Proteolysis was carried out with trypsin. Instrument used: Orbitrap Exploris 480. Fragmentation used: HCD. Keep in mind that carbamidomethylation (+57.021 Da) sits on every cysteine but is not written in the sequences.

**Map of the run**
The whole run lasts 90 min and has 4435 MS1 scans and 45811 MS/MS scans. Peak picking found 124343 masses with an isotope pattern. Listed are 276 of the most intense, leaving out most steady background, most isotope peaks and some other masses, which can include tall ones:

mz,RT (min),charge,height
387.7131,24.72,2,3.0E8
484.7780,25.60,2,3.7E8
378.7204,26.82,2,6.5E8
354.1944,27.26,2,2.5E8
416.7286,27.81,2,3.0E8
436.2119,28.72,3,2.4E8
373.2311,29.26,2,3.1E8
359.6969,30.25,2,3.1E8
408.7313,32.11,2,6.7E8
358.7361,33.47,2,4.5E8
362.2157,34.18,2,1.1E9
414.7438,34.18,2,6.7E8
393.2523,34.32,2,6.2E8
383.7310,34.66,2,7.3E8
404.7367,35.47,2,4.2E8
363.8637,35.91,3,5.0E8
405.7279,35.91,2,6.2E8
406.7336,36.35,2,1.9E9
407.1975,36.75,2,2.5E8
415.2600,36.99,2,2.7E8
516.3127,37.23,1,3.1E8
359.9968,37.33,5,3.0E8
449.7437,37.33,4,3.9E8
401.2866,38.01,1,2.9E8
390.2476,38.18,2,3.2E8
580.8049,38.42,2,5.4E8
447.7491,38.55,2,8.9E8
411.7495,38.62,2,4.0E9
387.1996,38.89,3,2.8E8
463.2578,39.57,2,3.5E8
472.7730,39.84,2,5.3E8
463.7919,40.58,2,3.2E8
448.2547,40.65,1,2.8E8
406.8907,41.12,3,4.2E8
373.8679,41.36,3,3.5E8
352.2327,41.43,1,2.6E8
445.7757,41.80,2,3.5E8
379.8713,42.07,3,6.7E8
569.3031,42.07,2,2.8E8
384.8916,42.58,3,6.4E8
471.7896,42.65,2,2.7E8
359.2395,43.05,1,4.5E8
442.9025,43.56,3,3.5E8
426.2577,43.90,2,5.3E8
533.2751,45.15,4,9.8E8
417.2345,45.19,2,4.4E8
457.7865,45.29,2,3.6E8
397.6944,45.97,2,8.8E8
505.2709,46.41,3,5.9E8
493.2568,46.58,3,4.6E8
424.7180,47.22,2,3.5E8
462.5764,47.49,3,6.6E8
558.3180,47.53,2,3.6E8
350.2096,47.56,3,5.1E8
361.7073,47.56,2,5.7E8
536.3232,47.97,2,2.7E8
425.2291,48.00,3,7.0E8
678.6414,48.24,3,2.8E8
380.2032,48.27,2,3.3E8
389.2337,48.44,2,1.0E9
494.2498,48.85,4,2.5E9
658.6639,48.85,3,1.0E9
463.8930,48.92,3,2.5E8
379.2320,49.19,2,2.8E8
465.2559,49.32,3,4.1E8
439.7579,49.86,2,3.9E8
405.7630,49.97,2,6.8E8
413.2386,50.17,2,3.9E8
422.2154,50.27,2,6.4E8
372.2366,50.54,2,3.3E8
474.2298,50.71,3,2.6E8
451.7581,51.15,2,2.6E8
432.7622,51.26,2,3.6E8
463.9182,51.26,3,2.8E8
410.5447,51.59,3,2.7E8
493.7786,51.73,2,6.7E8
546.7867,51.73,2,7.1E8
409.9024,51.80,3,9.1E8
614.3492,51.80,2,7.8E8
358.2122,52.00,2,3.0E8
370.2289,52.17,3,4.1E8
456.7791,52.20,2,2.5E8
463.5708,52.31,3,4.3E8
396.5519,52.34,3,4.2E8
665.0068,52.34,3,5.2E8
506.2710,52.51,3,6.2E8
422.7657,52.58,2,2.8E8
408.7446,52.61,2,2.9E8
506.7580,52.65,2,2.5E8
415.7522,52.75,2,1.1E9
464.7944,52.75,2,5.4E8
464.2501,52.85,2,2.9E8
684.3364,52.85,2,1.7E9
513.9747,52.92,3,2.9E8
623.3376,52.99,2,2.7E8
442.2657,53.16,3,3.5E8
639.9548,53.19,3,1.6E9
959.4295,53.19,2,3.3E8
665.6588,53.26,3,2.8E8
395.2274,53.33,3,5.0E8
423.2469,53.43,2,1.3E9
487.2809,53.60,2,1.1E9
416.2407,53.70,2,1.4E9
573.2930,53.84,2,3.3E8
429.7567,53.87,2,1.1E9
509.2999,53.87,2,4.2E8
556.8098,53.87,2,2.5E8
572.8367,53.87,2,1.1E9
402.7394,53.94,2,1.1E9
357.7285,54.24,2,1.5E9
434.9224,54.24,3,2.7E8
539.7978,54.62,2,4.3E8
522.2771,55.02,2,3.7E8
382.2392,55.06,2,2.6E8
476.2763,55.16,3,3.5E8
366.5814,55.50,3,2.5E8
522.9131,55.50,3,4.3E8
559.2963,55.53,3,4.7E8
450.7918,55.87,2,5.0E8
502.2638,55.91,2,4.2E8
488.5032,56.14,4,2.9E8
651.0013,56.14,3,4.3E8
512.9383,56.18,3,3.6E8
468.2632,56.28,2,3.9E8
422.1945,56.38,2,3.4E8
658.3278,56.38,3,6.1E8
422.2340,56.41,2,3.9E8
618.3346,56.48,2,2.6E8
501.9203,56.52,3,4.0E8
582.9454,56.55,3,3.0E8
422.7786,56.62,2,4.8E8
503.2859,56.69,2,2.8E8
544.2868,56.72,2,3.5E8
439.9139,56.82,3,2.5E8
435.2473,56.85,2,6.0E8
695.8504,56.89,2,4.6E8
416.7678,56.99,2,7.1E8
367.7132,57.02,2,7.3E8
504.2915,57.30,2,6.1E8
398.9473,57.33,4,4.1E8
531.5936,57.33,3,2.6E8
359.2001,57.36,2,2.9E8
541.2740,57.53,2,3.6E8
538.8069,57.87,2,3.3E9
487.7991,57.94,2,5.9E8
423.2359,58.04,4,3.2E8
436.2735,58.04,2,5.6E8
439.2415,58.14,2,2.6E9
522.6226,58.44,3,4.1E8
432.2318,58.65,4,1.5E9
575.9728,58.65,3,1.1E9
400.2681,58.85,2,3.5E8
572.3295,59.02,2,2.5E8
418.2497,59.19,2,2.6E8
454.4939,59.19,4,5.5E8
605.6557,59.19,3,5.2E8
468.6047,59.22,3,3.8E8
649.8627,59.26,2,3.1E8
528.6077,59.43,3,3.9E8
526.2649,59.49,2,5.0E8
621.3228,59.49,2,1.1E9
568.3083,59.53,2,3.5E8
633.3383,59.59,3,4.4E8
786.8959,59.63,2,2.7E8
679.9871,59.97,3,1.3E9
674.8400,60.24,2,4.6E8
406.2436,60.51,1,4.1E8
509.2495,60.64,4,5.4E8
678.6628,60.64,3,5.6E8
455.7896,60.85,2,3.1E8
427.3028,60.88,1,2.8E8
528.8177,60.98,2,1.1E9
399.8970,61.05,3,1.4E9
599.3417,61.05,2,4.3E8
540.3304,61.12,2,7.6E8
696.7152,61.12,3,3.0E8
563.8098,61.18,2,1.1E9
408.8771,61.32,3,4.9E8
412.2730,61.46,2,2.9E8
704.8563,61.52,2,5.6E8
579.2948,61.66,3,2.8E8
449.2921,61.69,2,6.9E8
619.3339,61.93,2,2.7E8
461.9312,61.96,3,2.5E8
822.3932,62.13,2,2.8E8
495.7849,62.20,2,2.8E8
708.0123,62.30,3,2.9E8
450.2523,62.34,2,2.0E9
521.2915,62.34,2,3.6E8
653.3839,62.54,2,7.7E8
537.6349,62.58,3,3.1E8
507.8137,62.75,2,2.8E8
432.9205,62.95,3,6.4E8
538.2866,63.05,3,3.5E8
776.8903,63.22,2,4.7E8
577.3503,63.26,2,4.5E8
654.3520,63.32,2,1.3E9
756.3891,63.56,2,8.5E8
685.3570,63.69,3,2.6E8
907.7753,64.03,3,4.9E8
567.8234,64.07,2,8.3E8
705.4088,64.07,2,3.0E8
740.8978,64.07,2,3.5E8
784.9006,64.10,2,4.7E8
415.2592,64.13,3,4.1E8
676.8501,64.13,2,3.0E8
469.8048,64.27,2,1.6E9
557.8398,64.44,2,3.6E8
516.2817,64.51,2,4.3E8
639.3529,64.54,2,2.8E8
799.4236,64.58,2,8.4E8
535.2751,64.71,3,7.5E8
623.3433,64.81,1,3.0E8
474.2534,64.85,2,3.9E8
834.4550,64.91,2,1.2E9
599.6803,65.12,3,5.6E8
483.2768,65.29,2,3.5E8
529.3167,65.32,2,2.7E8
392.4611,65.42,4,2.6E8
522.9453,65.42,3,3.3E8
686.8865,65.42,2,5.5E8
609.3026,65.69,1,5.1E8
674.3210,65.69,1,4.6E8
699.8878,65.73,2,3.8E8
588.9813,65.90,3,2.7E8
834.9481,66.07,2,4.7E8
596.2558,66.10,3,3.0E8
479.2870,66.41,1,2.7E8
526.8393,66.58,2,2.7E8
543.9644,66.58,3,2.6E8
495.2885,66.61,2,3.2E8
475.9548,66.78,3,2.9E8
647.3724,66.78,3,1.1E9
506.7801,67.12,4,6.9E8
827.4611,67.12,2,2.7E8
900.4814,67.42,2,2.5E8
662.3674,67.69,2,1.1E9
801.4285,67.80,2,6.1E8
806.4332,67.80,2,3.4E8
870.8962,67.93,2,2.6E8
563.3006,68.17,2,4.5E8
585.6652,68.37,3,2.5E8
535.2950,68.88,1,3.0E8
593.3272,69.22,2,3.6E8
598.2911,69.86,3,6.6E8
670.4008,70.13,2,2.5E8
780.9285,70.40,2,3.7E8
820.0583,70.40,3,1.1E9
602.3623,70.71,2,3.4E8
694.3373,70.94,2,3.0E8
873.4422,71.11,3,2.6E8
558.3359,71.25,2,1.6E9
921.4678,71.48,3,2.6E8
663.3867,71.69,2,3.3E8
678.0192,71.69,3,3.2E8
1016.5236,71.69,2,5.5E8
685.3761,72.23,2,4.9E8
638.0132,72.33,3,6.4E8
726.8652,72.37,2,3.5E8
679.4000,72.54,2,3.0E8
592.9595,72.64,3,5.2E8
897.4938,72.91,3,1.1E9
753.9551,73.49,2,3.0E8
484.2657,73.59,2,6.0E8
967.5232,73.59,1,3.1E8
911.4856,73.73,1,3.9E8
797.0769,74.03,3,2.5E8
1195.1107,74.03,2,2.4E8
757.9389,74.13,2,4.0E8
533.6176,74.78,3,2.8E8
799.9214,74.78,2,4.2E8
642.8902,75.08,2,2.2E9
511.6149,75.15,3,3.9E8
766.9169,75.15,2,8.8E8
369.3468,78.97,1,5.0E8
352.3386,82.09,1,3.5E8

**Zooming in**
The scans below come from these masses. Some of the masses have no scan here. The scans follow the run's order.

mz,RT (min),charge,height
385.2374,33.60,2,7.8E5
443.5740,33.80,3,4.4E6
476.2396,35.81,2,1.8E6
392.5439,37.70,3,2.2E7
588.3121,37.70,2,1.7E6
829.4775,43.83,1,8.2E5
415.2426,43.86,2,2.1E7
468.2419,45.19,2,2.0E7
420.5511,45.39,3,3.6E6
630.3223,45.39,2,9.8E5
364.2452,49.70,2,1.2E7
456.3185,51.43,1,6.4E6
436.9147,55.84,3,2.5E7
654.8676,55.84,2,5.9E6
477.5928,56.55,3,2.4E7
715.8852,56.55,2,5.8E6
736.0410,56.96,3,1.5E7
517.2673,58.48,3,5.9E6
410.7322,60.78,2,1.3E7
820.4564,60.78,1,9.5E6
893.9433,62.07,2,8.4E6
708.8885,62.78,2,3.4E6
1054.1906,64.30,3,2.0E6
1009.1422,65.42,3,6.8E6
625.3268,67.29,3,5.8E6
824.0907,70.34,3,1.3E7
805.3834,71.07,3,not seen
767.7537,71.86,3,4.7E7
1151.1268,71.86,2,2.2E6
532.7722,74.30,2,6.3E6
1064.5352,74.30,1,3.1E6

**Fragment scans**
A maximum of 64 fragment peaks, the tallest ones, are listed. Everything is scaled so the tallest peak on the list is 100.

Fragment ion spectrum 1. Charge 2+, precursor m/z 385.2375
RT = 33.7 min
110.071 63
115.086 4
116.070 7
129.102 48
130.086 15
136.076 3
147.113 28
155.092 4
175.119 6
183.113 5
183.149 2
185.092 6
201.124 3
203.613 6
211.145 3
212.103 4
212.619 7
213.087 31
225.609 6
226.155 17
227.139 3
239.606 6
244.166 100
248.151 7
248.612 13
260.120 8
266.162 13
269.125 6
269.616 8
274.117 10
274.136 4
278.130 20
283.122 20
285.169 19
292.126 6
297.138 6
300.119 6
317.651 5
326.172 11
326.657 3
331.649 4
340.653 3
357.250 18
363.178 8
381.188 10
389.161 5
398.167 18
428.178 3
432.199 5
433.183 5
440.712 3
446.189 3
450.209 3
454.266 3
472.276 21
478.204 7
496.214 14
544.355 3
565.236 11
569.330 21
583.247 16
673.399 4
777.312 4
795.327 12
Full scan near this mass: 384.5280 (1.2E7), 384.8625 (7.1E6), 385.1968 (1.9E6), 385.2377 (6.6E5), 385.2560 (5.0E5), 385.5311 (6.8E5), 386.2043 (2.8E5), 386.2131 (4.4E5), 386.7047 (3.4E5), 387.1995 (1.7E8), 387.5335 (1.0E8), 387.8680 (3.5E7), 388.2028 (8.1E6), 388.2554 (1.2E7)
Proposed peptides: unidentified

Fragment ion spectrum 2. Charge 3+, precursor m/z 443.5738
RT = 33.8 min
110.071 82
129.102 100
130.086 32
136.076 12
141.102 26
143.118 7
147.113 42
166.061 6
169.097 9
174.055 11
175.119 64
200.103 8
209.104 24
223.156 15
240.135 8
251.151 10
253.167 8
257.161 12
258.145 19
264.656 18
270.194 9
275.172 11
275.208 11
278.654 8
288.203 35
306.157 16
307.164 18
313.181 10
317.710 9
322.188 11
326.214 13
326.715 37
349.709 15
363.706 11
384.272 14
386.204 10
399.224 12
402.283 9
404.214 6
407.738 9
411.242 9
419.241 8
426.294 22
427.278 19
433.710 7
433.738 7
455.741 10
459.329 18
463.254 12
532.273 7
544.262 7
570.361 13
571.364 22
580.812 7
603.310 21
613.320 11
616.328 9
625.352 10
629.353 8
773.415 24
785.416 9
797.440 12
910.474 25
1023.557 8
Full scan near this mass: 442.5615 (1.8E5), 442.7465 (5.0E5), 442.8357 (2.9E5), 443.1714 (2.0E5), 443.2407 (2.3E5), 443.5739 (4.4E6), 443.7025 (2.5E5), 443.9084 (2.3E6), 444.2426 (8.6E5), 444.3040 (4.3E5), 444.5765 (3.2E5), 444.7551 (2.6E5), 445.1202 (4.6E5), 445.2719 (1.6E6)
Proposed peptides:
1. PAHIHGLAQEQK (0.99)
Matched peaks: Imm-H = 110.07, y1-H2O = 129.10, y1-NH3 = 130.09, a2 = 141.10, y1 = 147.11, b2 = 169.10, internal AQ = 200.10, internal AH = 209.10, internal HI-CO = 223.16, internal HI = 251.15, y2-H2O = 257.16, y2-NH3 = 258.15, y2 = 275.17, b5²⁺ = 278.65, b3 = 306.16, b6²⁺ = 307.16, internal AHI = 322.19, b7²⁺ = 363.71, y3-H2O = 386.20, b8²⁺ = 399.22, y3 = 404.21, b4 = 419.24, y8²⁺ = 455.74, b9²⁺ = 463.25, y4 = 532.27, y10²⁺ = 580.81, y5 = 603.31, b6 = 613.32, y11²⁺ = 616.33, y7 = 773.42, b8 = 797.44, y8 = 910.47, y9 = 1023.56

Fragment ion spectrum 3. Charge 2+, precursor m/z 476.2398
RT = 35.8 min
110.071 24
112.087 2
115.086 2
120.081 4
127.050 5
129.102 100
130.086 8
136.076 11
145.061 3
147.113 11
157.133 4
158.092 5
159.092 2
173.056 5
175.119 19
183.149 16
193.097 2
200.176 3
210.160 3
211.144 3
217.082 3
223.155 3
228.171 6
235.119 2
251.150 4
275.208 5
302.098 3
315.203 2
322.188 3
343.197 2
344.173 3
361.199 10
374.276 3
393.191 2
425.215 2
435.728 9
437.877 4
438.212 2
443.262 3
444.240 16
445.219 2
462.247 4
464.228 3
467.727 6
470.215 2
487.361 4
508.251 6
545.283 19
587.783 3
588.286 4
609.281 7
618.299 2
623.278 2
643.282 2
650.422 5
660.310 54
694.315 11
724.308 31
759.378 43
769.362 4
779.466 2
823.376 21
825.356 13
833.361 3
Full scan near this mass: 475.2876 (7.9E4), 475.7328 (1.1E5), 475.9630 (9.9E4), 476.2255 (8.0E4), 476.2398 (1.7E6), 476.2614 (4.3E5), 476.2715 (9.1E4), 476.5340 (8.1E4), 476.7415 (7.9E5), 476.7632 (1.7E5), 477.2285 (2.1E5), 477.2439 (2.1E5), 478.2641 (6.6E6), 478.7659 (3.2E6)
Proposed peptides:
1. KVDM[+15.9949]TWR (0.99)
Matched peaks: Imm-R-NH3 = 112.09, y1-NH3 = 158.09, Imm-W = 159.09, y1 = 175.12, a2 = 200.18, b2-H2O = 210.16, b2-NH3 = 211.14, b2 = 228.17, a3 = 315.20, b3 = 343.20, y2-NH3 = 344.17, y2 = 361.20, precursor-CH4SO²⁺ = 444.24, y3-NH3 = 445.22, y3 = 462.25, precursor-NH3²⁺ = 467.73, y4-CH4SO = 545.28, y4 = 609.28, y5-CH4SO = 660.31, y5 = 724.31, y6-CH4SO = 759.38, y6 = 823.38

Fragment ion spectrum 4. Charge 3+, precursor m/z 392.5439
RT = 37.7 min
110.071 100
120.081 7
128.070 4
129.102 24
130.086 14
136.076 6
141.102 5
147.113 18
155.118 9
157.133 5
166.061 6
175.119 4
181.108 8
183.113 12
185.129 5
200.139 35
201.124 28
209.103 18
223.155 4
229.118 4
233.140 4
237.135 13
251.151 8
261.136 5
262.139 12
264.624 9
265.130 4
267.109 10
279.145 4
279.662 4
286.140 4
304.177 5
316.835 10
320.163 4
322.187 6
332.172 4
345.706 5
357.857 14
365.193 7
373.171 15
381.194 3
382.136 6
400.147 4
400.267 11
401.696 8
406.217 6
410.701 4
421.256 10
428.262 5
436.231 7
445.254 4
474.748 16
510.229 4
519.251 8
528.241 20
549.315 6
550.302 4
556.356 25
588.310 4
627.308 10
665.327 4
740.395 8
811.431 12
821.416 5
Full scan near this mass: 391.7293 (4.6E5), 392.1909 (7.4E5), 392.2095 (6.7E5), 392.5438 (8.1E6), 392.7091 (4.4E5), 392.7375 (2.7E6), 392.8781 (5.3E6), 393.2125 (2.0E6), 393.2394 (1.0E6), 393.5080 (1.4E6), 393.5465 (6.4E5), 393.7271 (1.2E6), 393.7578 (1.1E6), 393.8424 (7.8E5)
Proposed peptides:
1. NLHALVHEDK (0.99)
Matched peaks: Imm-H = 110.07, y1-H2O = 129.10, y1-NH3 = 130.09, y1 = 147.11, internal AL-CO = 157.13, internal HA-CO = 181.11, internal AL = 185.13, a2 = 200.14, internal HA = 209.10, internal LH-CO = 223.16, internal VH = 237.14, internal LH = 251.15, y2 = 262.14, y4²⁺ = 264.62, internal HE = 267.11, y8³⁺ = 316.84, internal LHA = 322.19, b3 = 365.19, y3-H2O = 373.17, internal HED = 382.14, y7²⁺ = 406.22, internal HALV = 421.26, b4 = 436.23, y8²⁺ = 474.75, y4-H2O = 510.23, y4 = 528.24, b5 = 549.32, precursor²⁺ = 588.31, y5 = 627.31, y6 = 740.40, y7 = 811.43

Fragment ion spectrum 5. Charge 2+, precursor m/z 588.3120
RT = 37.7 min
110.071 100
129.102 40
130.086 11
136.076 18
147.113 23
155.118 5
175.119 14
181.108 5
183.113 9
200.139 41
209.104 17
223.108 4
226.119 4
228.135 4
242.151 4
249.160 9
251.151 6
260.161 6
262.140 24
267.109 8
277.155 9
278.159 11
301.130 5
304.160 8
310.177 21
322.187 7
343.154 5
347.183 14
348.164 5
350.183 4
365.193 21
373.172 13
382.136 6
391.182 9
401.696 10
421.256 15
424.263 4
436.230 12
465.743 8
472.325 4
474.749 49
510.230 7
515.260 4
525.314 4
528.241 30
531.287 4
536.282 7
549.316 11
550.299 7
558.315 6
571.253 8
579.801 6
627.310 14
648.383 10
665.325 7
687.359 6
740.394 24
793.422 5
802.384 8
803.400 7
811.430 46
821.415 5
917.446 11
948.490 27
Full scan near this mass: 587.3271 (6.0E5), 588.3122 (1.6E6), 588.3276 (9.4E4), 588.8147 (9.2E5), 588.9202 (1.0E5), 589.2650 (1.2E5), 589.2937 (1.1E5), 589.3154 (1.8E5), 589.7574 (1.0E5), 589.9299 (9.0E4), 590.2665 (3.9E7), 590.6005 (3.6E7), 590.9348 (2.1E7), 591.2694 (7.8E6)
Same neutral mass as scan 4, in a different charge state and at about the same time. Recurring here: scan 4's b5, y1, y2, y4, y5, y6, y7 and y8²⁺.
Proposed peptides:
1. NLHALVHEDK (0.99)
Matched peaks: Imm-H = 110.07, y1-H2O = 129.10, y1-NH3 = 130.09, y1 = 147.11, internal HA-CO = 181.11, a2 = 200.14, internal HA = 209.10, b2 = 228.14, internal LH = 251.15, y2 = 262.14, internal HE = 267.11, internal LHA = 322.19, b3-H2O = 347.18, b3-NH3 = 348.16, b3 = 365.19, y3-H2O = 373.17, internal HED = 382.14, y3 = 391.18, internal HALV = 421.26, b4 = 436.23, y8-H2O²⁺ = 465.74, y8²⁺ = 474.75, y4-H2O = 510.23, b9²⁺ = 515.26, y4 = 528.24, y9²⁺ = 531.29, b5 = 549.32, precursor-NH3²⁺ = 579.80, y5 = 627.31, b6 = 648.38, y6 = 740.39, y7-H2O = 793.42, y7 = 811.43, y8 = 948.49

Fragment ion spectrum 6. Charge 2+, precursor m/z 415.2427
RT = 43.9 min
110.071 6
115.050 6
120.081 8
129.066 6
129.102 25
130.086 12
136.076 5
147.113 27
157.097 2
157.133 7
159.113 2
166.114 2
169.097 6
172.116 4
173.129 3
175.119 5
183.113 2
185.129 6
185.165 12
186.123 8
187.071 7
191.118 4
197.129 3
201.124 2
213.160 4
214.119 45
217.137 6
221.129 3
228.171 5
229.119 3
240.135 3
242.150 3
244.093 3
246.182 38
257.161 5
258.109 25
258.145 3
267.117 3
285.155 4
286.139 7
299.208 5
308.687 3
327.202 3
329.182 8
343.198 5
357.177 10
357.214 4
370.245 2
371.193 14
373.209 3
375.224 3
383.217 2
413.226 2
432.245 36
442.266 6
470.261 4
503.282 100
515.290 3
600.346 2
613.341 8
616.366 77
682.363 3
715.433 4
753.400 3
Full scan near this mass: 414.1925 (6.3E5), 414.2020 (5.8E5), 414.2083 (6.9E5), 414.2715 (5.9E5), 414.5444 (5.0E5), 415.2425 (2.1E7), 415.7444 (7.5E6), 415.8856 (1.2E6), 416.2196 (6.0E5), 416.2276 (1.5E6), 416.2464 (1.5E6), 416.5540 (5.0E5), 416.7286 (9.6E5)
Proposed peptides:
1. GGVLAGEVK (0.99)
Matched peaks: b2 = 115.05, internal AG = 129.07, y1-H2O = 129.10, y1-NH3 = 130.09, y1 = 147.11, internal GV = 157.10, internal LA-CO = 157.13, internal LA = 185.13, internal VL-CO = 185.17, a3 = 186.12, internal GE = 187.07, internal EV-CO = 201.12, internal VL = 213.16, b3 = 214.12, y2-H2O = 228.17, internal EV = 229.12, internal LAG = 242.15, y2 = 246.18, internal AGE = 258.11, internal GEV = 286.14, a4 = 299.21, y6²⁺ = 308.69, b4 = 327.20, internal AGEV = 357.18, y3-H2O = 357.21, internal LAGE = 371.19, y3 = 375.22, y4 = 432.25, y5 = 503.28, y6 = 616.37, y7 = 715.43

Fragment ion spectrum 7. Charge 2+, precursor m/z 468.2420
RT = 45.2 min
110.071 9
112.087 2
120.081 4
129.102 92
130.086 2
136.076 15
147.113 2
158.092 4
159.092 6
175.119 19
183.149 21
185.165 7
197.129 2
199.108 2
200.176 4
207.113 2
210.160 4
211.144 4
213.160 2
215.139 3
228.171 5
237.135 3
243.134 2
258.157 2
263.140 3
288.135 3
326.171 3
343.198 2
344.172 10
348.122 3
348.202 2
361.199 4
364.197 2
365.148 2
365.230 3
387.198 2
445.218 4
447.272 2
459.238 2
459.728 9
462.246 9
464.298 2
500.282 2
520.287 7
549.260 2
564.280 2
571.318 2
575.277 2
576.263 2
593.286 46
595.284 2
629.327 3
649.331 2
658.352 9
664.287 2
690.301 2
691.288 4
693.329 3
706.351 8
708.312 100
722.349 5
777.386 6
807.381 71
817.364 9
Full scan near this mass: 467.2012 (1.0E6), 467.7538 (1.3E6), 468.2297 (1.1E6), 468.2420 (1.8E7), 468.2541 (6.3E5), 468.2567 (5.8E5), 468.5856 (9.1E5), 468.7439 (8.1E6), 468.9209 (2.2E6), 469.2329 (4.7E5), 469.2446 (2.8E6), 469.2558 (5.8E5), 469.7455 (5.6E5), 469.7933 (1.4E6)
Compared with scan 3, this peptide measures about 16.00 Da lighter. Shared peaks include that scan's b2, b3, y1, y2 and y3. Moved by the same mass: that scan's y4 to 593.29, y5 to 708.31, y6 to 807.38.
Proposed peptides:
1. KVDMTWR (0.99)
Matched peaks: Imm-R-NH3 = 112.09, y1-NH3 = 158.09, Imm-W = 159.09, y1 = 175.12, a2 = 200.18, b2-H2O = 210.16, b2-NH3 = 211.14, b2 = 228.17, internal TW = 288.14, b3-NH3 = 326.17, b3 = 343.20, y2-NH3 = 344.17, internal DMT = 348.12, y2 = 361.20, y3-NH3 = 445.22, precursor-H2O²⁺ = 459.24, precursor-NH3²⁺ = 459.73, y3 = 462.25, y4-H2O = 575.28, y4-NH3 = 576.26, y4 = 593.29, y5-H2O = 690.30, y5-NH3 = 691.29, y5 = 708.31, y6 = 807.38

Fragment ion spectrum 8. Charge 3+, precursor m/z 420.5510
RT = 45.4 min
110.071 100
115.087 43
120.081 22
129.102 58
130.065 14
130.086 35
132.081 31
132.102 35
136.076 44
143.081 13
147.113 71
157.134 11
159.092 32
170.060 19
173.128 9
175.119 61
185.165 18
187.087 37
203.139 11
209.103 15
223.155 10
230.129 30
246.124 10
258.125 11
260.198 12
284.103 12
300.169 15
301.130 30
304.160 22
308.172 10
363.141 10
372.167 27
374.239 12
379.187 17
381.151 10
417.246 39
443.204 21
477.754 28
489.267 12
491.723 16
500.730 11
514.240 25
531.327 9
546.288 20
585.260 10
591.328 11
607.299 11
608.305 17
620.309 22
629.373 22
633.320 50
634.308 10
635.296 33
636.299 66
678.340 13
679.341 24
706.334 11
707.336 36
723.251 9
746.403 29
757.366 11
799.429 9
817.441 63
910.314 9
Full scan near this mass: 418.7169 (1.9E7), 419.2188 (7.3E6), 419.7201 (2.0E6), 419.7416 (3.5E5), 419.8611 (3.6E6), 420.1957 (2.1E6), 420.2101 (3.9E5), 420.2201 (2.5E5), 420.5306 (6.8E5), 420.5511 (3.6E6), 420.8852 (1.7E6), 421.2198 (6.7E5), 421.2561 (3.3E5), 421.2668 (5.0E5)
Proposed peptides:
1. AAYHAISEIER (0.99)
Matched peaks: Imm-H = 110.07, a2 = 115.09, Imm-Y = 136.08, b2 = 143.08, y1 = 175.12, y2 = 304.16, internal AYH = 372.17, y3 = 417.25, b4 = 443.20, y8²⁺ = 477.75, b5 = 514.24, y4 = 546.29, y5 = 633.32, y6 = 746.40, y7-H2O = 799.43, y7 = 817.44

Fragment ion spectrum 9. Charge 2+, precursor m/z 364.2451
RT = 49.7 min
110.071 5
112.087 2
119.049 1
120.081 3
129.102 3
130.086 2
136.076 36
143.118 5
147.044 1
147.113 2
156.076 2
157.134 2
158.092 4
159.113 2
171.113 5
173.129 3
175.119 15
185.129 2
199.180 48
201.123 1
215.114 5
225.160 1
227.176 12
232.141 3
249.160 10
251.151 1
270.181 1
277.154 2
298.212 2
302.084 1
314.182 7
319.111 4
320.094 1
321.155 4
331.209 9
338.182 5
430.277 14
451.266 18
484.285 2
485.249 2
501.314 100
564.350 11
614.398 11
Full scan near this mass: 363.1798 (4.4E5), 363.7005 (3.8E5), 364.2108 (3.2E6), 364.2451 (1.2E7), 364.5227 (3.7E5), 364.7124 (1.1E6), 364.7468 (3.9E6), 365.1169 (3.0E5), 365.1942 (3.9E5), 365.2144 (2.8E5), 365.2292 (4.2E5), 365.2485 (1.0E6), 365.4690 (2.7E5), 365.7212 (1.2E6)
Proposed peptides:
1. LIAVVGR (0.98)
Matched peaks: Imm-R-NH3 = 112.09, internal AV-CO = 143.12, internal IA-CO = 157.13, y1-NH3 = 158.09, internal AV = 171.11, y1 = 175.12, internal IA = 185.13, a2 = 199.18, y2-NH3 = 215.11, b2 = 227.18, y2 = 232.14, internal AVV = 270.18, b3 = 298.21, y3-NH3 = 314.18, y3 = 331.21, y4 = 430.28, y5-NH3 = 484.29, y5 = 501.31, y6 = 614.40

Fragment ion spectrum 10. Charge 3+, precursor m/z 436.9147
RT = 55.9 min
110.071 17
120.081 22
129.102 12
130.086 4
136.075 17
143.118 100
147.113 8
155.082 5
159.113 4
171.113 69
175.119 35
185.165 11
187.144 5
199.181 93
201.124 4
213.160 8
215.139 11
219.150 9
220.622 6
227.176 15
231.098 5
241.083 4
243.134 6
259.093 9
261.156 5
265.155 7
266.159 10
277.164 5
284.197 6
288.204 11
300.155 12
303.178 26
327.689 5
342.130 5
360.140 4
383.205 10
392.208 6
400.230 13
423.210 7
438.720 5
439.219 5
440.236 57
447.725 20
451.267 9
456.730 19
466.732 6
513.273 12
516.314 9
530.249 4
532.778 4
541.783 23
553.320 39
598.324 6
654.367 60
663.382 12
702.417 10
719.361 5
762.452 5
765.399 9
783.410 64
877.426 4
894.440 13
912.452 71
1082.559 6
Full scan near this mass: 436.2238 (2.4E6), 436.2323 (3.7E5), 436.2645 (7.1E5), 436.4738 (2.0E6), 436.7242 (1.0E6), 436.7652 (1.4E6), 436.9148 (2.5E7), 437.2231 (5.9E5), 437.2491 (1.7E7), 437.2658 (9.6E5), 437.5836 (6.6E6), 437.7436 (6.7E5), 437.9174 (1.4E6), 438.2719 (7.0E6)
Proposed peptides:
1. LLGLEETLHQR (0.99)
Matched peaks: Imm-H = 110.07, internal LG-CO = 143.12, internal LG = 171.11, y1 = 175.12, internal TL-CO = 187.14, a2 = 199.18, internal TL = 215.14, y3²⁺ = 220.62, b2 = 227.18, internal ET = 231.10, internal EE-H2O = 241.08, internal LE = 243.13, internal EE = 259.09, y4²⁺ = 277.16, b3 = 284.20, internal GLE = 300.16, y2 = 303.18, y5²⁺ = 327.69, internal EET-H2O = 342.13, internal EET = 360.14, y6-H2O²⁺ = 383.21, y6²⁺ = 392.21, y3-NH3 = 423.21, y3 = 440.24, y7-H2O²⁺ = 447.73, y7²⁺ = 456.73, y8²⁺ = 513.27, y9-H2O²⁺ = 532.78, y9²⁺ = 541.78, y4 = 553.32, y10²⁺ = 598.32, y5 = 654.37, y6-H2O = 765.40, y6 = 783.41, y7-H2O = 894.44, y7 = 912.45, y9 = 1082.56

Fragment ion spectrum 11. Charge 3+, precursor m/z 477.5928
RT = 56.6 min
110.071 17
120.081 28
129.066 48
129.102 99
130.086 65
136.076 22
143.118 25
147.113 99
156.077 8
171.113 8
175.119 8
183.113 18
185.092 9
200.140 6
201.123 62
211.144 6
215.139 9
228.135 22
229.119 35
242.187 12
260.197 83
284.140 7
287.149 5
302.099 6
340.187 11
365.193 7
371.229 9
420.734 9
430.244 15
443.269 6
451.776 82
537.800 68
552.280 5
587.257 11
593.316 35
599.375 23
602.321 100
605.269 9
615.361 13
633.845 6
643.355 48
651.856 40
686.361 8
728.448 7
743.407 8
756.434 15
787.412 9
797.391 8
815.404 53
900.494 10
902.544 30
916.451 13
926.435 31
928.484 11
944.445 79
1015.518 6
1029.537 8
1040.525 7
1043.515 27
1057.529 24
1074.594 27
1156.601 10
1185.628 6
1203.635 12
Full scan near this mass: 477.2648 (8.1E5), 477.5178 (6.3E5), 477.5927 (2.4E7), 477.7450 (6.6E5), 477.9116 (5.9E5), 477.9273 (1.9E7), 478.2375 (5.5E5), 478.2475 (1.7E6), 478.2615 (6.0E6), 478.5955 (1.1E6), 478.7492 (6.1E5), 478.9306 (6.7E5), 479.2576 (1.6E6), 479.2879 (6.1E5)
Proposed peptides:
1. GAVEGDFRPLELK (0.99)
Matched peaks: Imm-F = 120.08, b2 = 129.07, y1-H2O = 129.10, y1-NH3 = 130.09, internal AV-CO = 143.12, y1 = 147.11, internal AV = 171.11, a3 = 200.14, internal VE-CO = 201.12, internal PL = 211.14, b3 = 228.14, internal VE = 229.12, y2-H2O = 242.19, y2 = 260.20, internal EGD = 302.10, internal PLE = 340.19, y3-H2O = 371.23, y7²⁺ = 451.78, y9²⁺ = 537.80, y10-H2O²⁺ = 593.32, y5 = 599.38, y10²⁺ = 602.32, y11²⁺ = 651.86, y7 = 902.54, y9 = 1074.59, y10-H2O = 1185.63, y10 = 1203.64

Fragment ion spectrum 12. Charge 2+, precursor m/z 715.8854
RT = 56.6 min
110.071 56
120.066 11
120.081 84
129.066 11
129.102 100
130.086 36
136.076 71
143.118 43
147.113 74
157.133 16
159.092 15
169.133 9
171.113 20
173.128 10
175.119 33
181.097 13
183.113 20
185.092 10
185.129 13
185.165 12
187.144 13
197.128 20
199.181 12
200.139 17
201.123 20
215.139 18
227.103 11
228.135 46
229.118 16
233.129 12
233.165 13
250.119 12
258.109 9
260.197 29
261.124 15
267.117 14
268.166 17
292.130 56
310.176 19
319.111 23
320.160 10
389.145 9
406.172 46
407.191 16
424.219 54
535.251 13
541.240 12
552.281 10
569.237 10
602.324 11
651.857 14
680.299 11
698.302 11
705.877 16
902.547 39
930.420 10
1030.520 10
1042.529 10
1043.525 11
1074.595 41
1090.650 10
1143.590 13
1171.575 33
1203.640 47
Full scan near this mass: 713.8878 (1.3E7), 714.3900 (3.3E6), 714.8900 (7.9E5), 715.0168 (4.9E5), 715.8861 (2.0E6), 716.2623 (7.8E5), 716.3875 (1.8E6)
The same neutral mass as scan 11, at another charge and at about the same time. The peaks in common include scan 11's b3, y1, y2, y7, y9, y10, y10²⁺ and y11²⁺.
Proposed peptides:
1. GAVEGDFRPLELK (0.99)
Matched peaks: Imm-F = 120.08, b2 = 129.07, y1-H2O = 129.10, y1-NH3 = 130.09, y1 = 147.11, a3 = 200.14, b3 = 228.14, y2 = 260.20, y10²⁺ = 602.32, y11²⁺ = 651.86, y7 = 902.55, b10 = 1042.53, b10 iso1 = 1043.53, y9 = 1074.60, b11 = 1171.58, y10 = 1203.64

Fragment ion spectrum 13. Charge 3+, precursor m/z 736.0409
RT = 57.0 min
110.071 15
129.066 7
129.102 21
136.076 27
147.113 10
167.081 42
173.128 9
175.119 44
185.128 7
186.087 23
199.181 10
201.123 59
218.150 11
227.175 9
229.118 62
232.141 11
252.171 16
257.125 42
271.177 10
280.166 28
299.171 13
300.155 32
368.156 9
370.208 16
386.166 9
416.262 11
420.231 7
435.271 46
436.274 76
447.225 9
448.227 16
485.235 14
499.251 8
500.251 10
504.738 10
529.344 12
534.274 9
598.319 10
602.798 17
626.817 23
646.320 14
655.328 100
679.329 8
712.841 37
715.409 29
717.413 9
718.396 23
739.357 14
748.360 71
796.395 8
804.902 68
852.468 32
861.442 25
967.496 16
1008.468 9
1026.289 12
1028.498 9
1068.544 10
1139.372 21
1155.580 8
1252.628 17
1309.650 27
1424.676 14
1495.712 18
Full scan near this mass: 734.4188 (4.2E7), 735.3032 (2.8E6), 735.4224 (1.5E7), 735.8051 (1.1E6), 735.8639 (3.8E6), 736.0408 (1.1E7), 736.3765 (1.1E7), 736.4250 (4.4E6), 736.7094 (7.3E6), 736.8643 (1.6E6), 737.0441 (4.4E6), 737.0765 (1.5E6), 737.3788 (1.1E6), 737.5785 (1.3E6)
Proposed peptides:
1. VEAGQIIADGPSTDHGELALGR (0.99)
Matched peaks: Imm-H = 110.07, internal AG = 129.07, y1 = 175.12, internal IA = 185.13, internal GQ = 186.09, internal II-CO = 199.18, a2 = 201.12, internal II = 227.18, b2 = 229.12, y2 = 232.14, internal AGQ = 257.13, internal GQI = 299.17, b3 = 300.16, internal AGQI = 370.21, internal EAGQ = 386.17, y4 = 416.26, b5 = 485.24, y5 = 529.34, b6 = 598.32, y12²⁺ = 626.82, y13-H2O²⁺ = 646.32, y13²⁺ = 655.33, y14²⁺ = 712.84, y7 = 715.41, y15-H2O²⁺ = 739.36, y15²⁺ = 748.36, y16-NH3²⁺ = 796.40, y16²⁺ = 804.90, y8 = 852.47, y17²⁺ = 861.44, y9 = 967.50, y10 = 1068.54, y11 = 1155.58, y12 = 1252.63, y13 = 1309.65, y14 = 1424.68, y15 = 1495.71

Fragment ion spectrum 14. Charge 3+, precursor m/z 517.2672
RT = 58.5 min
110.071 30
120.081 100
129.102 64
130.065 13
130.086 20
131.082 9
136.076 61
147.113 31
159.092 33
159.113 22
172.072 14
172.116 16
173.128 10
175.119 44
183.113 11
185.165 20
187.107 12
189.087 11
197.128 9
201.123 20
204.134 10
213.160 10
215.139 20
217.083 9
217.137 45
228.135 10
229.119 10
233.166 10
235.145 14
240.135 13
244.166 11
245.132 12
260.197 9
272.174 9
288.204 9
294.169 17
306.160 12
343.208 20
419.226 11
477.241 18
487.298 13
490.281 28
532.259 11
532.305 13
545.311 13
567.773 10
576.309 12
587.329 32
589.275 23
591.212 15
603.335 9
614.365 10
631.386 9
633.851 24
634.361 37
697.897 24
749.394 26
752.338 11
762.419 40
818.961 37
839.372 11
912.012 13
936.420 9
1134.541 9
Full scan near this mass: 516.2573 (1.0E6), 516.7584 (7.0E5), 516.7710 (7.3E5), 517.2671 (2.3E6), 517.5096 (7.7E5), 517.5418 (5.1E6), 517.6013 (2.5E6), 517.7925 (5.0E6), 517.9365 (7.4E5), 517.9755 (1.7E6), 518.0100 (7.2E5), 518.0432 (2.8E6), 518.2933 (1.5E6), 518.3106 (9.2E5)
Proposed peptides:
1. KVSWLPSYGPEMR (0.99)
Matched peaks: Imm-Y = 136.08, Imm-W = 159.09, y1 = 175.12, y2 = 306.16, y4 = 532.26, y5 = 589.28, b5 = 614.37, y6 = 752.34, y7 = 839.37, y8 = 936.42

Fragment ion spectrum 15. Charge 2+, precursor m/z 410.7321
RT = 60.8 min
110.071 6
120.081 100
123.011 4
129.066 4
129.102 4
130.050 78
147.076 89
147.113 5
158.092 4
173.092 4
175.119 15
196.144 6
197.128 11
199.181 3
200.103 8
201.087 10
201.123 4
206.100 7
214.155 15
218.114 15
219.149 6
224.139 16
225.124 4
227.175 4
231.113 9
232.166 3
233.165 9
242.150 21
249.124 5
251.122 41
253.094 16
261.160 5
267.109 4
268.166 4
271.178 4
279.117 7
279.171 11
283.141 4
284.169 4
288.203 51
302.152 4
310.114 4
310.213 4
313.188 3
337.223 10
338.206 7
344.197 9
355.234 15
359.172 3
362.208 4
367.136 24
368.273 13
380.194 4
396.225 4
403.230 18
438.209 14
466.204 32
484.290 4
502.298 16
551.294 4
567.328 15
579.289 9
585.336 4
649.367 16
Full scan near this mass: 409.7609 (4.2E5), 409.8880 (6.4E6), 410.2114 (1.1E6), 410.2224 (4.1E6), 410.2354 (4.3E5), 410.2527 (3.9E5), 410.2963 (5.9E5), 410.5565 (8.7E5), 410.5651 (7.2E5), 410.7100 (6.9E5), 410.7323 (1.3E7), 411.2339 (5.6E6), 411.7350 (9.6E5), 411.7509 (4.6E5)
Proposed peptides:
1. QLIFTAQ (0.98)
Matched peaks: Imm-F = 120.08, y1-H2O = 129.07, y1-NH3 = 130.05, y1 = 147.08, internal TA = 173.09, internal LI-CO = 199.18, y2-H2O = 200.10, y2-NH3 = 201.09, a2 = 214.16, y2 = 218.11, b2-H2O = 224.14, b2-NH3 = 225.12, internal LI = 227.18, internal FT-H2O = 231.11, internal IF-CO = 233.17, b2 = 242.15, internal FT = 249.12, internal IF = 261.16, b3-H2O = 337.22, b3-NH3 = 338.21, internal IFT-H2O = 344.20, b3 = 355.23, internal IFT = 362.21, b4-H2O = 484.29, b4 = 502.30, b5-H2O = 585.34

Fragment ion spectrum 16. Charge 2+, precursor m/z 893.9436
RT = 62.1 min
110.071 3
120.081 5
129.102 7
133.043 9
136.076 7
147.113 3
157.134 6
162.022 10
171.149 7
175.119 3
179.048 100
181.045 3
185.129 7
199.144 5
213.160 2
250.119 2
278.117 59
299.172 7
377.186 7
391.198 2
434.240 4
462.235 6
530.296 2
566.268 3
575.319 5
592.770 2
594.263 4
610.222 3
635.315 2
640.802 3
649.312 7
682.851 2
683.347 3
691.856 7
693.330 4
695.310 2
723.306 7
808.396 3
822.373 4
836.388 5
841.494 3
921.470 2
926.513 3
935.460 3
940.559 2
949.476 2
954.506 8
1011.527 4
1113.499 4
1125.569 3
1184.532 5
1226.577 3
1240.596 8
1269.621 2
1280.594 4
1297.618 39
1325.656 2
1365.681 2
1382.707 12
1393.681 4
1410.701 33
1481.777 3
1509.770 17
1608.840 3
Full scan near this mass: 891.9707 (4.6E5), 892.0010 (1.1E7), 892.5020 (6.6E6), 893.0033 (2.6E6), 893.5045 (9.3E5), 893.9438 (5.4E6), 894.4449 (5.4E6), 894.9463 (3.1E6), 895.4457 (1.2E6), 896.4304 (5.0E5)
Proposed peptides:
1. LANYLIEHGNDGIVVC (0.99)
Matched peaks: Imm-H = 110.07, Imm-C(cam) = 133.04, Imm-Y = 136.08, a2 = 157.13, internal VV-CO = 171.15, y1 = 179.05, b2 = 185.13, internal VV = 199.14, internal IV = 213.16, y2 = 278.12, b3 = 299.17, y3 = 377.19, internal NYL = 391.20, a4 = 434.24, b4 = 462.24, b5 = 575.32, b12-NH3²⁺ = 640.80, b12²⁺ = 649.31, a8 = 926.51, b8 = 954.51, b9 = 1011.53, b10 = 1125.57, b11 = 1240.60, a12 = 1269.62, b12-NH3 = 1280.59, b12 = 1297.62, y12 = 1325.66, a13 = 1382.71, b13-NH3 = 1393.68, b13 = 1410.70, a14 = 1481.78, b14 = 1509.77, b15 = 1608.84

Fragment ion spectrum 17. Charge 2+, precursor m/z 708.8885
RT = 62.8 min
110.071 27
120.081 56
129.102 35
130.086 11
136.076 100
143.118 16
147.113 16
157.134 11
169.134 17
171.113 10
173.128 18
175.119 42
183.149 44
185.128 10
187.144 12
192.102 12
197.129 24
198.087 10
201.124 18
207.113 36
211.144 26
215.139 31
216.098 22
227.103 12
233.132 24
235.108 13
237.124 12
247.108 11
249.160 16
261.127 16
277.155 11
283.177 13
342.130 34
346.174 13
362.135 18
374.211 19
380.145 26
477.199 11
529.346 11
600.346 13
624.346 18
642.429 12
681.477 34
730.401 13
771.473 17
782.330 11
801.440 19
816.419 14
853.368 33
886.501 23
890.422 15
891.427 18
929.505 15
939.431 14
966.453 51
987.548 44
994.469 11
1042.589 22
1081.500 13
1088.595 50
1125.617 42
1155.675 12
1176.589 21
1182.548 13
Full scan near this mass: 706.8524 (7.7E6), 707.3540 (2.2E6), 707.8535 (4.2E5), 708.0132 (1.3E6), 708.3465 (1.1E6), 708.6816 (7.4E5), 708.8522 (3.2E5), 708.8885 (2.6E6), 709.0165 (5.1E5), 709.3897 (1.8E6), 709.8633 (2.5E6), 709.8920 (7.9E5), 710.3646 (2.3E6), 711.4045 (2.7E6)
Proposed peptides:
1. GGTLTTDELLQIR (0.99)
Matched peaks: y1 = 175.12, b3-H2O = 198.09, b3 = 216.10, y4 = 529.35, y5 = 642.43, y6 = 771.47, y7 = 886.50, y8 = 987.55, y9 = 1088.60
Probable second peptide in the scan: YTDLPEDYPNLAAFHTVR (3+, m/z 708.01): b3 = 380.15, y6 = 730.40, y7 = 801.44, y10 = 1125.62

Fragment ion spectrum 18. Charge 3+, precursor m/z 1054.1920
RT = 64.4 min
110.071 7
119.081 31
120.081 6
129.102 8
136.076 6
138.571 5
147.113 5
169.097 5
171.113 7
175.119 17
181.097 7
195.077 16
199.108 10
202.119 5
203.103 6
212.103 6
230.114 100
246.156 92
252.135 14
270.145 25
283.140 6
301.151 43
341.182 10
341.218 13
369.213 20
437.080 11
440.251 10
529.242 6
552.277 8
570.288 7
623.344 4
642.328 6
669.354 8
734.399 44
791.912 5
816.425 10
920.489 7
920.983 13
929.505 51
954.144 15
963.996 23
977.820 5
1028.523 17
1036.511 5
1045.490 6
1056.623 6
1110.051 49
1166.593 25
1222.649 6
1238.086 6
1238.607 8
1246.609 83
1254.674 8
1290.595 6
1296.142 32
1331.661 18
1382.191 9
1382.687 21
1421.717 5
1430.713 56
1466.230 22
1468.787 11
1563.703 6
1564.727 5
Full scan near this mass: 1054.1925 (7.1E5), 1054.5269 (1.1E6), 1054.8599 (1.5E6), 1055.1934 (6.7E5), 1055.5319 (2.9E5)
Proposed peptides:
1. TQAPTAVCIYESGSIDGRPIDLPTSVADAR (0.99)
Matched peaks: Imm-Y = 136.08, internal AP = 169.10, internal AV = 171.11, y1 = 175.12, y3²⁺ = 181.10, internal PT = 199.11, a2 = 202.12, b2-H2O = 212.10, b2 = 230.11, y2 = 246.16, internal APT-H2O = 252.14, internal APT = 270.15, b3-H2O = 283.14, b3 = 301.15, internal APTA = 341.18, internal PTAV = 369.21, internal PTAVC = 529.24, b6-H2O = 552.28, b6 = 570.29, internal PTAVCI = 642.33, b7 = 669.35, y14²⁺ = 734.40, y15²⁺ = 791.91, y8 = 816.43, y18²⁺ = 920.49, y18²⁺ iso1 = 920.98, y9 = 929.51, y27³⁺ = 954.14, y19²⁺ = 964.00, y28³⁺ = 977.82, y20²⁺ = 1028.52, y21²⁺ = 1110.05, y22²⁺ = 1166.59, y23-NH3²⁺ = 1238.09, y23²⁺ = 1246.61, y12 = 1254.67, y24²⁺ = 1296.14, y25²⁺ = 1331.66, y26²⁺ = 1382.19, y26²⁺ iso1 = 1382.69, y27-H2O²⁺ = 1421.72, y27²⁺ = 1430.71, y28²⁺ = 1466.23

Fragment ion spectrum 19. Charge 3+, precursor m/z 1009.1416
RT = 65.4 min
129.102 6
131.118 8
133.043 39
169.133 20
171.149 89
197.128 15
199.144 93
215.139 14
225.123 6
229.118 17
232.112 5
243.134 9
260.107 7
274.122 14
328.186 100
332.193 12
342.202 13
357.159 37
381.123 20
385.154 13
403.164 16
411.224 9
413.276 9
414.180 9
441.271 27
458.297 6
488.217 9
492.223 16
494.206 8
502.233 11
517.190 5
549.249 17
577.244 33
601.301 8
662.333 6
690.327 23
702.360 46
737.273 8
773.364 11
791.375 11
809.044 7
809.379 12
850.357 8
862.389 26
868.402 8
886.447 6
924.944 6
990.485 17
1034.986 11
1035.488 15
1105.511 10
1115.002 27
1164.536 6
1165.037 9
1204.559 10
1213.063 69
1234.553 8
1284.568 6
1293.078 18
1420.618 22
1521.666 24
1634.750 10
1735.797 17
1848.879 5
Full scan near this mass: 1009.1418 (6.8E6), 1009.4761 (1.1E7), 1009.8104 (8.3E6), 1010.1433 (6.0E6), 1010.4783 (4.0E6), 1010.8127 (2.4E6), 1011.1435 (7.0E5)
Proposed peptides:
1. VVELCPVCGYITLTGEEDKCPLCNAK (0.99)
Matched peaks: y1-H2O = 129.10, Imm-C(cam) = 133.04, internal PV-CO = 169.13, a2 = 171.15, internal PV = 197.13, b2 = 199.14, internal IT = 215.14, internal EL-H2O = 225.12, internal VE = 229.12, internal VC-CO = 232.11, internal EL = 243.13, internal VC = 260.11, internal LC = 274.12, b3 = 328.19, y3 = 332.19, internal VEL = 342.20, internal CPV = 357.16, internal CGY = 381.12, internal ELC-H2O = 385.15, internal ELC = 403.16, a4 = 413.28, internal PVCG = 414.18, b4 = 441.27, y4 = 492.22, internal CGYI = 494.21, internal VELC = 502.23, internal CPVC = 517.19, internal PVCGY = 577.24, b5 = 601.30, internal PVCGYI = 690.33, y6 = 702.36, y7 = 862.39, y15²⁺ = 868.40, y16²⁺ = 924.94, y8 = 990.49, y18²⁺ = 1034.99, y18²⁺ iso1 = 1035.49, y9 = 1105.51, y19²⁺ = 1115.00, y20²⁺ = 1164.54, y20²⁺ iso1 = 1165.04, y21-NH3²⁺ = 1204.56, y21²⁺ = 1213.06, y10 = 1234.55, y22-NH3²⁺ = 1284.57, y22²⁺ = 1293.08, y12 = 1420.62, y13 = 1521.67, y14 = 1634.75, y15 = 1735.80, y16 = 1848.88

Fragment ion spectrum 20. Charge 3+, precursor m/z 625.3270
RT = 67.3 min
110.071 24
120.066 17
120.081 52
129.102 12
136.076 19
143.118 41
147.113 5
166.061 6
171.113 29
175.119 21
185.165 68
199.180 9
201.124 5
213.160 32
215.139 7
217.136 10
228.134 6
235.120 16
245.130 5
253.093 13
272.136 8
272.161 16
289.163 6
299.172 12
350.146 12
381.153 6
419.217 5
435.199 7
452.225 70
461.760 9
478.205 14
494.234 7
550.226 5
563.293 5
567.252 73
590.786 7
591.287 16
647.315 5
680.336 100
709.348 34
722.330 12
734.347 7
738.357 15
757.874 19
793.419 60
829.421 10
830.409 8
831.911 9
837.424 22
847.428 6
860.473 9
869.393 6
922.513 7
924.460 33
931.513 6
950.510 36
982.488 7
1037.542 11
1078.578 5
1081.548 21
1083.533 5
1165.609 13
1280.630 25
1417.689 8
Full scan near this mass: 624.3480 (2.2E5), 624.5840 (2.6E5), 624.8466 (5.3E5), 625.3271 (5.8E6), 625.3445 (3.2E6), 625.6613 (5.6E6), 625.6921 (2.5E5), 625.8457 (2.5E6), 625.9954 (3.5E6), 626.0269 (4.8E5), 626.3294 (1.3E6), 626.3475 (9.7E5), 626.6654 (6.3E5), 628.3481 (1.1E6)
Proposed peptides:
1. VLFPHDQLMILDYNR (0.99)
Matched peaks: Imm-H = 110.07, Imm-F = 120.08, Imm-Y = 136.08, y1 = 175.12, a2 = 185.17, b2 = 213.16, internal PH = 235.12, internal FP = 245.13, internal HD = 253.09, y2-NH3 = 272.14, y2 = 289.16, internal PHD = 350.15, internal HDQ = 381.15, b7²⁺ = 419.22, y3-NH3 = 435.20, y3 = 452.23, internal PHDQ = 478.21, internal HDQL = 494.23, y4-NH3 = 550.23, y4 = 567.25, internal PHDQL = 591.29, y5 = 680.34, y11²⁺ = 709.35, internal PHDQLM = 722.33, y12²⁺ = 757.87, y6 = 793.42, b7 = 837.42, a8 = 922.51, y7 = 924.46, b8 = 950.51, y8 = 1037.54, b9 = 1081.55, y9 = 1165.61, y10 = 1280.63, y11 = 1417.69

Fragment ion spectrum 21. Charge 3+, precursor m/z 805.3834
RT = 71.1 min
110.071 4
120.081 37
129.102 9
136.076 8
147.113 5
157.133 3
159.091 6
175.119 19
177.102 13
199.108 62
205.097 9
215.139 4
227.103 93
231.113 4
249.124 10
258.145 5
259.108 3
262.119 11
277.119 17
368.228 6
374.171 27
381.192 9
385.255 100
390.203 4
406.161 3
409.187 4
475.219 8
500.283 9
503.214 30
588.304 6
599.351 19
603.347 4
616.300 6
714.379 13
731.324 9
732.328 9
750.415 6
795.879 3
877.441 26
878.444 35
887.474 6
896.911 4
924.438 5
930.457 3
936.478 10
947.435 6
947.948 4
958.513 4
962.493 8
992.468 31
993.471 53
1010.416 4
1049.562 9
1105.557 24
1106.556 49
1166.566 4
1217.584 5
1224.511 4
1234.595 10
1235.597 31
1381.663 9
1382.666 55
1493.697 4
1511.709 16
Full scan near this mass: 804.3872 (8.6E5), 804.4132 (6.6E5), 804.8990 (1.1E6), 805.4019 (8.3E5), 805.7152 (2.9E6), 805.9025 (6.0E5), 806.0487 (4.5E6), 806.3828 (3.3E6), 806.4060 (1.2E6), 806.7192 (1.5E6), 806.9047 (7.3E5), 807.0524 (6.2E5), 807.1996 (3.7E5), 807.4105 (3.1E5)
Proposed peptides:
1. GFGFITGEDGNDVFAHFSQIQK (0.90)
Matched peaks: Imm-H = 110.07, Imm-F = 120.08, y1-H2O = 129.10, y1 = 147.11, a2 = 177.10, b2 = 205.10, y2-NH3 = 258.15, b3 = 262.12, a4 = 381.19, b4 = 409.19, y5 = 603.35, y6 = 750.42, y7 = 887.47, y8 = 958.51

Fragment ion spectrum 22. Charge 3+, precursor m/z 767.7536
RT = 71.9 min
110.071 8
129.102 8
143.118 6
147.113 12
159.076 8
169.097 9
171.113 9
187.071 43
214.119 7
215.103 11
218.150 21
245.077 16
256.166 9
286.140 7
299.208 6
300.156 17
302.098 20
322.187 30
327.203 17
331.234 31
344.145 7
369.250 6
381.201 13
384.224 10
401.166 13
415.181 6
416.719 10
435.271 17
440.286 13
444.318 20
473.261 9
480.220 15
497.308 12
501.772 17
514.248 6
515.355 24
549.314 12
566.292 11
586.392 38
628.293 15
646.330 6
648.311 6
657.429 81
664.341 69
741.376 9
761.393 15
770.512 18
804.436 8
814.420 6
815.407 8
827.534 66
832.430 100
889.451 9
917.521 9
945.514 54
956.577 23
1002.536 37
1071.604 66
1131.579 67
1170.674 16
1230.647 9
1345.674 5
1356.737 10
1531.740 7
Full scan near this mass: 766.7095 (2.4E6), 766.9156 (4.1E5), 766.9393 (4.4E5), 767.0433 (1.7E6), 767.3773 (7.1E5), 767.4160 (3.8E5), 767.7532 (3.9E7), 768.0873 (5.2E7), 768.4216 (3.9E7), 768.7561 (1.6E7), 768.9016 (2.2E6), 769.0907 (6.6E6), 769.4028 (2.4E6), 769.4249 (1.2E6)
Proposed peptides:
1. AIHINDPALGEVDEGIAAAILAK (0.99)
Matched peaks: Imm-H = 110.07, y1-H2O = 129.10, internal LG-CO = 143.12, y1 = 147.11, internal GE-CO = 159.08, internal PA = 169.10, internal LG = 171.11, internal GE = 187.07, internal AAA = 214.12, internal VD = 215.10, y2 = 218.15, internal DE = 245.08, internal IAA = 256.17, internal GEV = 286.14, internal LGE = 300.16, internal DEG = 302.10, b3 = 322.19, internal IAAA = 327.20, y3 = 331.23, internal EVD = 344.15, internal AAIL = 369.25, b7²⁺ = 381.20, internal GEVD = 401.17, internal DEGI = 415.18, b8²⁺ = 416.72, b4 = 435.27, y4 = 444.32, b9²⁺ = 473.26, internal HIND = 480.22, b10²⁺ = 501.77, y5 = 515.36, b5 = 549.31, b11²⁺ = 566.29, y6 = 586.39, b6-H2O = 646.33, y7 = 657.43, b6 = 664.34, b7 = 761.39, y8 = 770.51, a8 = 804.44, b8-H2O = 814.42, b8-NH3 = 815.41, y9 = 827.53, b8 = 832.43, a9 = 917.52, b9 = 945.51, y10 = 956.58, b10 = 1002.54, y11 = 1071.60, b11 = 1131.58, y12 = 1170.67, b12 = 1230.65, b13 = 1345.67, y14 = 1356.74, b15 = 1531.74

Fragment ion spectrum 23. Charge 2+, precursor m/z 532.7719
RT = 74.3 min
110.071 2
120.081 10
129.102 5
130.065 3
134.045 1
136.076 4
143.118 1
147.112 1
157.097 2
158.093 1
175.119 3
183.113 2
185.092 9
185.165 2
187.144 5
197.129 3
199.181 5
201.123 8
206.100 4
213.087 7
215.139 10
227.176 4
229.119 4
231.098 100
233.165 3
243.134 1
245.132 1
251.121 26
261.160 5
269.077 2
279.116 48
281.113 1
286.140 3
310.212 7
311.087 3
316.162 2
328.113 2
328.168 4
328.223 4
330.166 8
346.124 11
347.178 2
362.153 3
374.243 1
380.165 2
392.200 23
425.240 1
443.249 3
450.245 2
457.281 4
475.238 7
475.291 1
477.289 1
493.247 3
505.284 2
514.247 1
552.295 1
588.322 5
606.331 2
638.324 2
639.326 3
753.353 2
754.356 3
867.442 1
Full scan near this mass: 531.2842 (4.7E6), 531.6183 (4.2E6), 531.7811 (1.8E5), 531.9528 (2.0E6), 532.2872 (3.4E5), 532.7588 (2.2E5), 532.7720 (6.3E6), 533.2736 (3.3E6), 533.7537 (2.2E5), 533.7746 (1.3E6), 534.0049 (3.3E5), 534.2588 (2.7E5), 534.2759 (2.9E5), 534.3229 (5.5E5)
Proposed peptides:
1. MFIITIDPD (0.99)
Matched peaks: Imm-F = 120.08, y1 = 134.05, internal IT-CO = 187.14, internal IT-H2O = 197.13, internal II-CO = 199.18, internal ID-CO = 201.12, y2-H2O = 213.09, internal IT = 215.14, internal II = 227.18, internal ID = 229.12, y2 = 231.10, internal FI-CO = 233.17, a2 = 251.12, internal FI = 261.16, b2 = 279.12, internal IIT-H2O = 310.21, y3-H2O = 328.11, internal IIT = 328.22, internal TID = 330.17, y3 = 346.12, internal FII = 374.24, b3 = 392.20, internal ITID = 443.25, internal FIIT = 475.29, a4 = 477.29, b4 = 505.28, b5-H2O = 588.32, b5 = 606.33

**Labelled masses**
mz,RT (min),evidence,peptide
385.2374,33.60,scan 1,unknown
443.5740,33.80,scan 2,PAHIHGLAQEQK
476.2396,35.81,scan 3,KVDM[+15.9949]TWR
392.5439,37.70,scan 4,NLHALVHEDK
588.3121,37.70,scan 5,NLHALVHEDK
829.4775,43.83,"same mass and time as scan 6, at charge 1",GGVLAGEVK
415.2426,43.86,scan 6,GGVLAGEVK
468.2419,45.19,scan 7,KVDMTWR
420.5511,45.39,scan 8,AAYHAISEIER
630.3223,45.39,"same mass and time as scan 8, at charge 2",AAYHAISEIER
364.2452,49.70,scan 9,LIAVVGR
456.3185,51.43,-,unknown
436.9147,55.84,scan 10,LLGLEETLHQR
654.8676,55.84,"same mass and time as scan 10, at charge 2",LLGLEETLHQR
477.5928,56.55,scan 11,GAVEGDFRPLELK
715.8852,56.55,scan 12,GAVEGDFRPLELK
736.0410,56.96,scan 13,VEAGQIIADGPSTDHGELALGR
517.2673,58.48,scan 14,KVSWLPSYGPEMR
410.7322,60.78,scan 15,QLIFTAQ
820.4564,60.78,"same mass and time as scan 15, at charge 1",QLIFTAQ
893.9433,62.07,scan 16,LANYLIEHGNDGIVVC
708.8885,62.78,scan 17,GGTLTTDELLQIR
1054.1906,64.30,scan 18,TQAPTAVCIYESGSIDGRPIDLPTSVADAR
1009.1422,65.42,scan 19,VVELCPVCGYITLTGEEDKCPLCNAK
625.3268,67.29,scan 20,VLFPHDQLMILDYNR
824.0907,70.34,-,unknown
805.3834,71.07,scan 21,GFGFITGEDGNDVFAHFSQIQK
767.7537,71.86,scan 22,AIHINDPALGEVDEGIAAAILAK
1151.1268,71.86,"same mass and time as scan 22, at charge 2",AIHINDPALGEVDEGIAAAILAK
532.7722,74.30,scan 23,MFIITIDPD
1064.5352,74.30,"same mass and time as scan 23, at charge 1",MFIITIDPD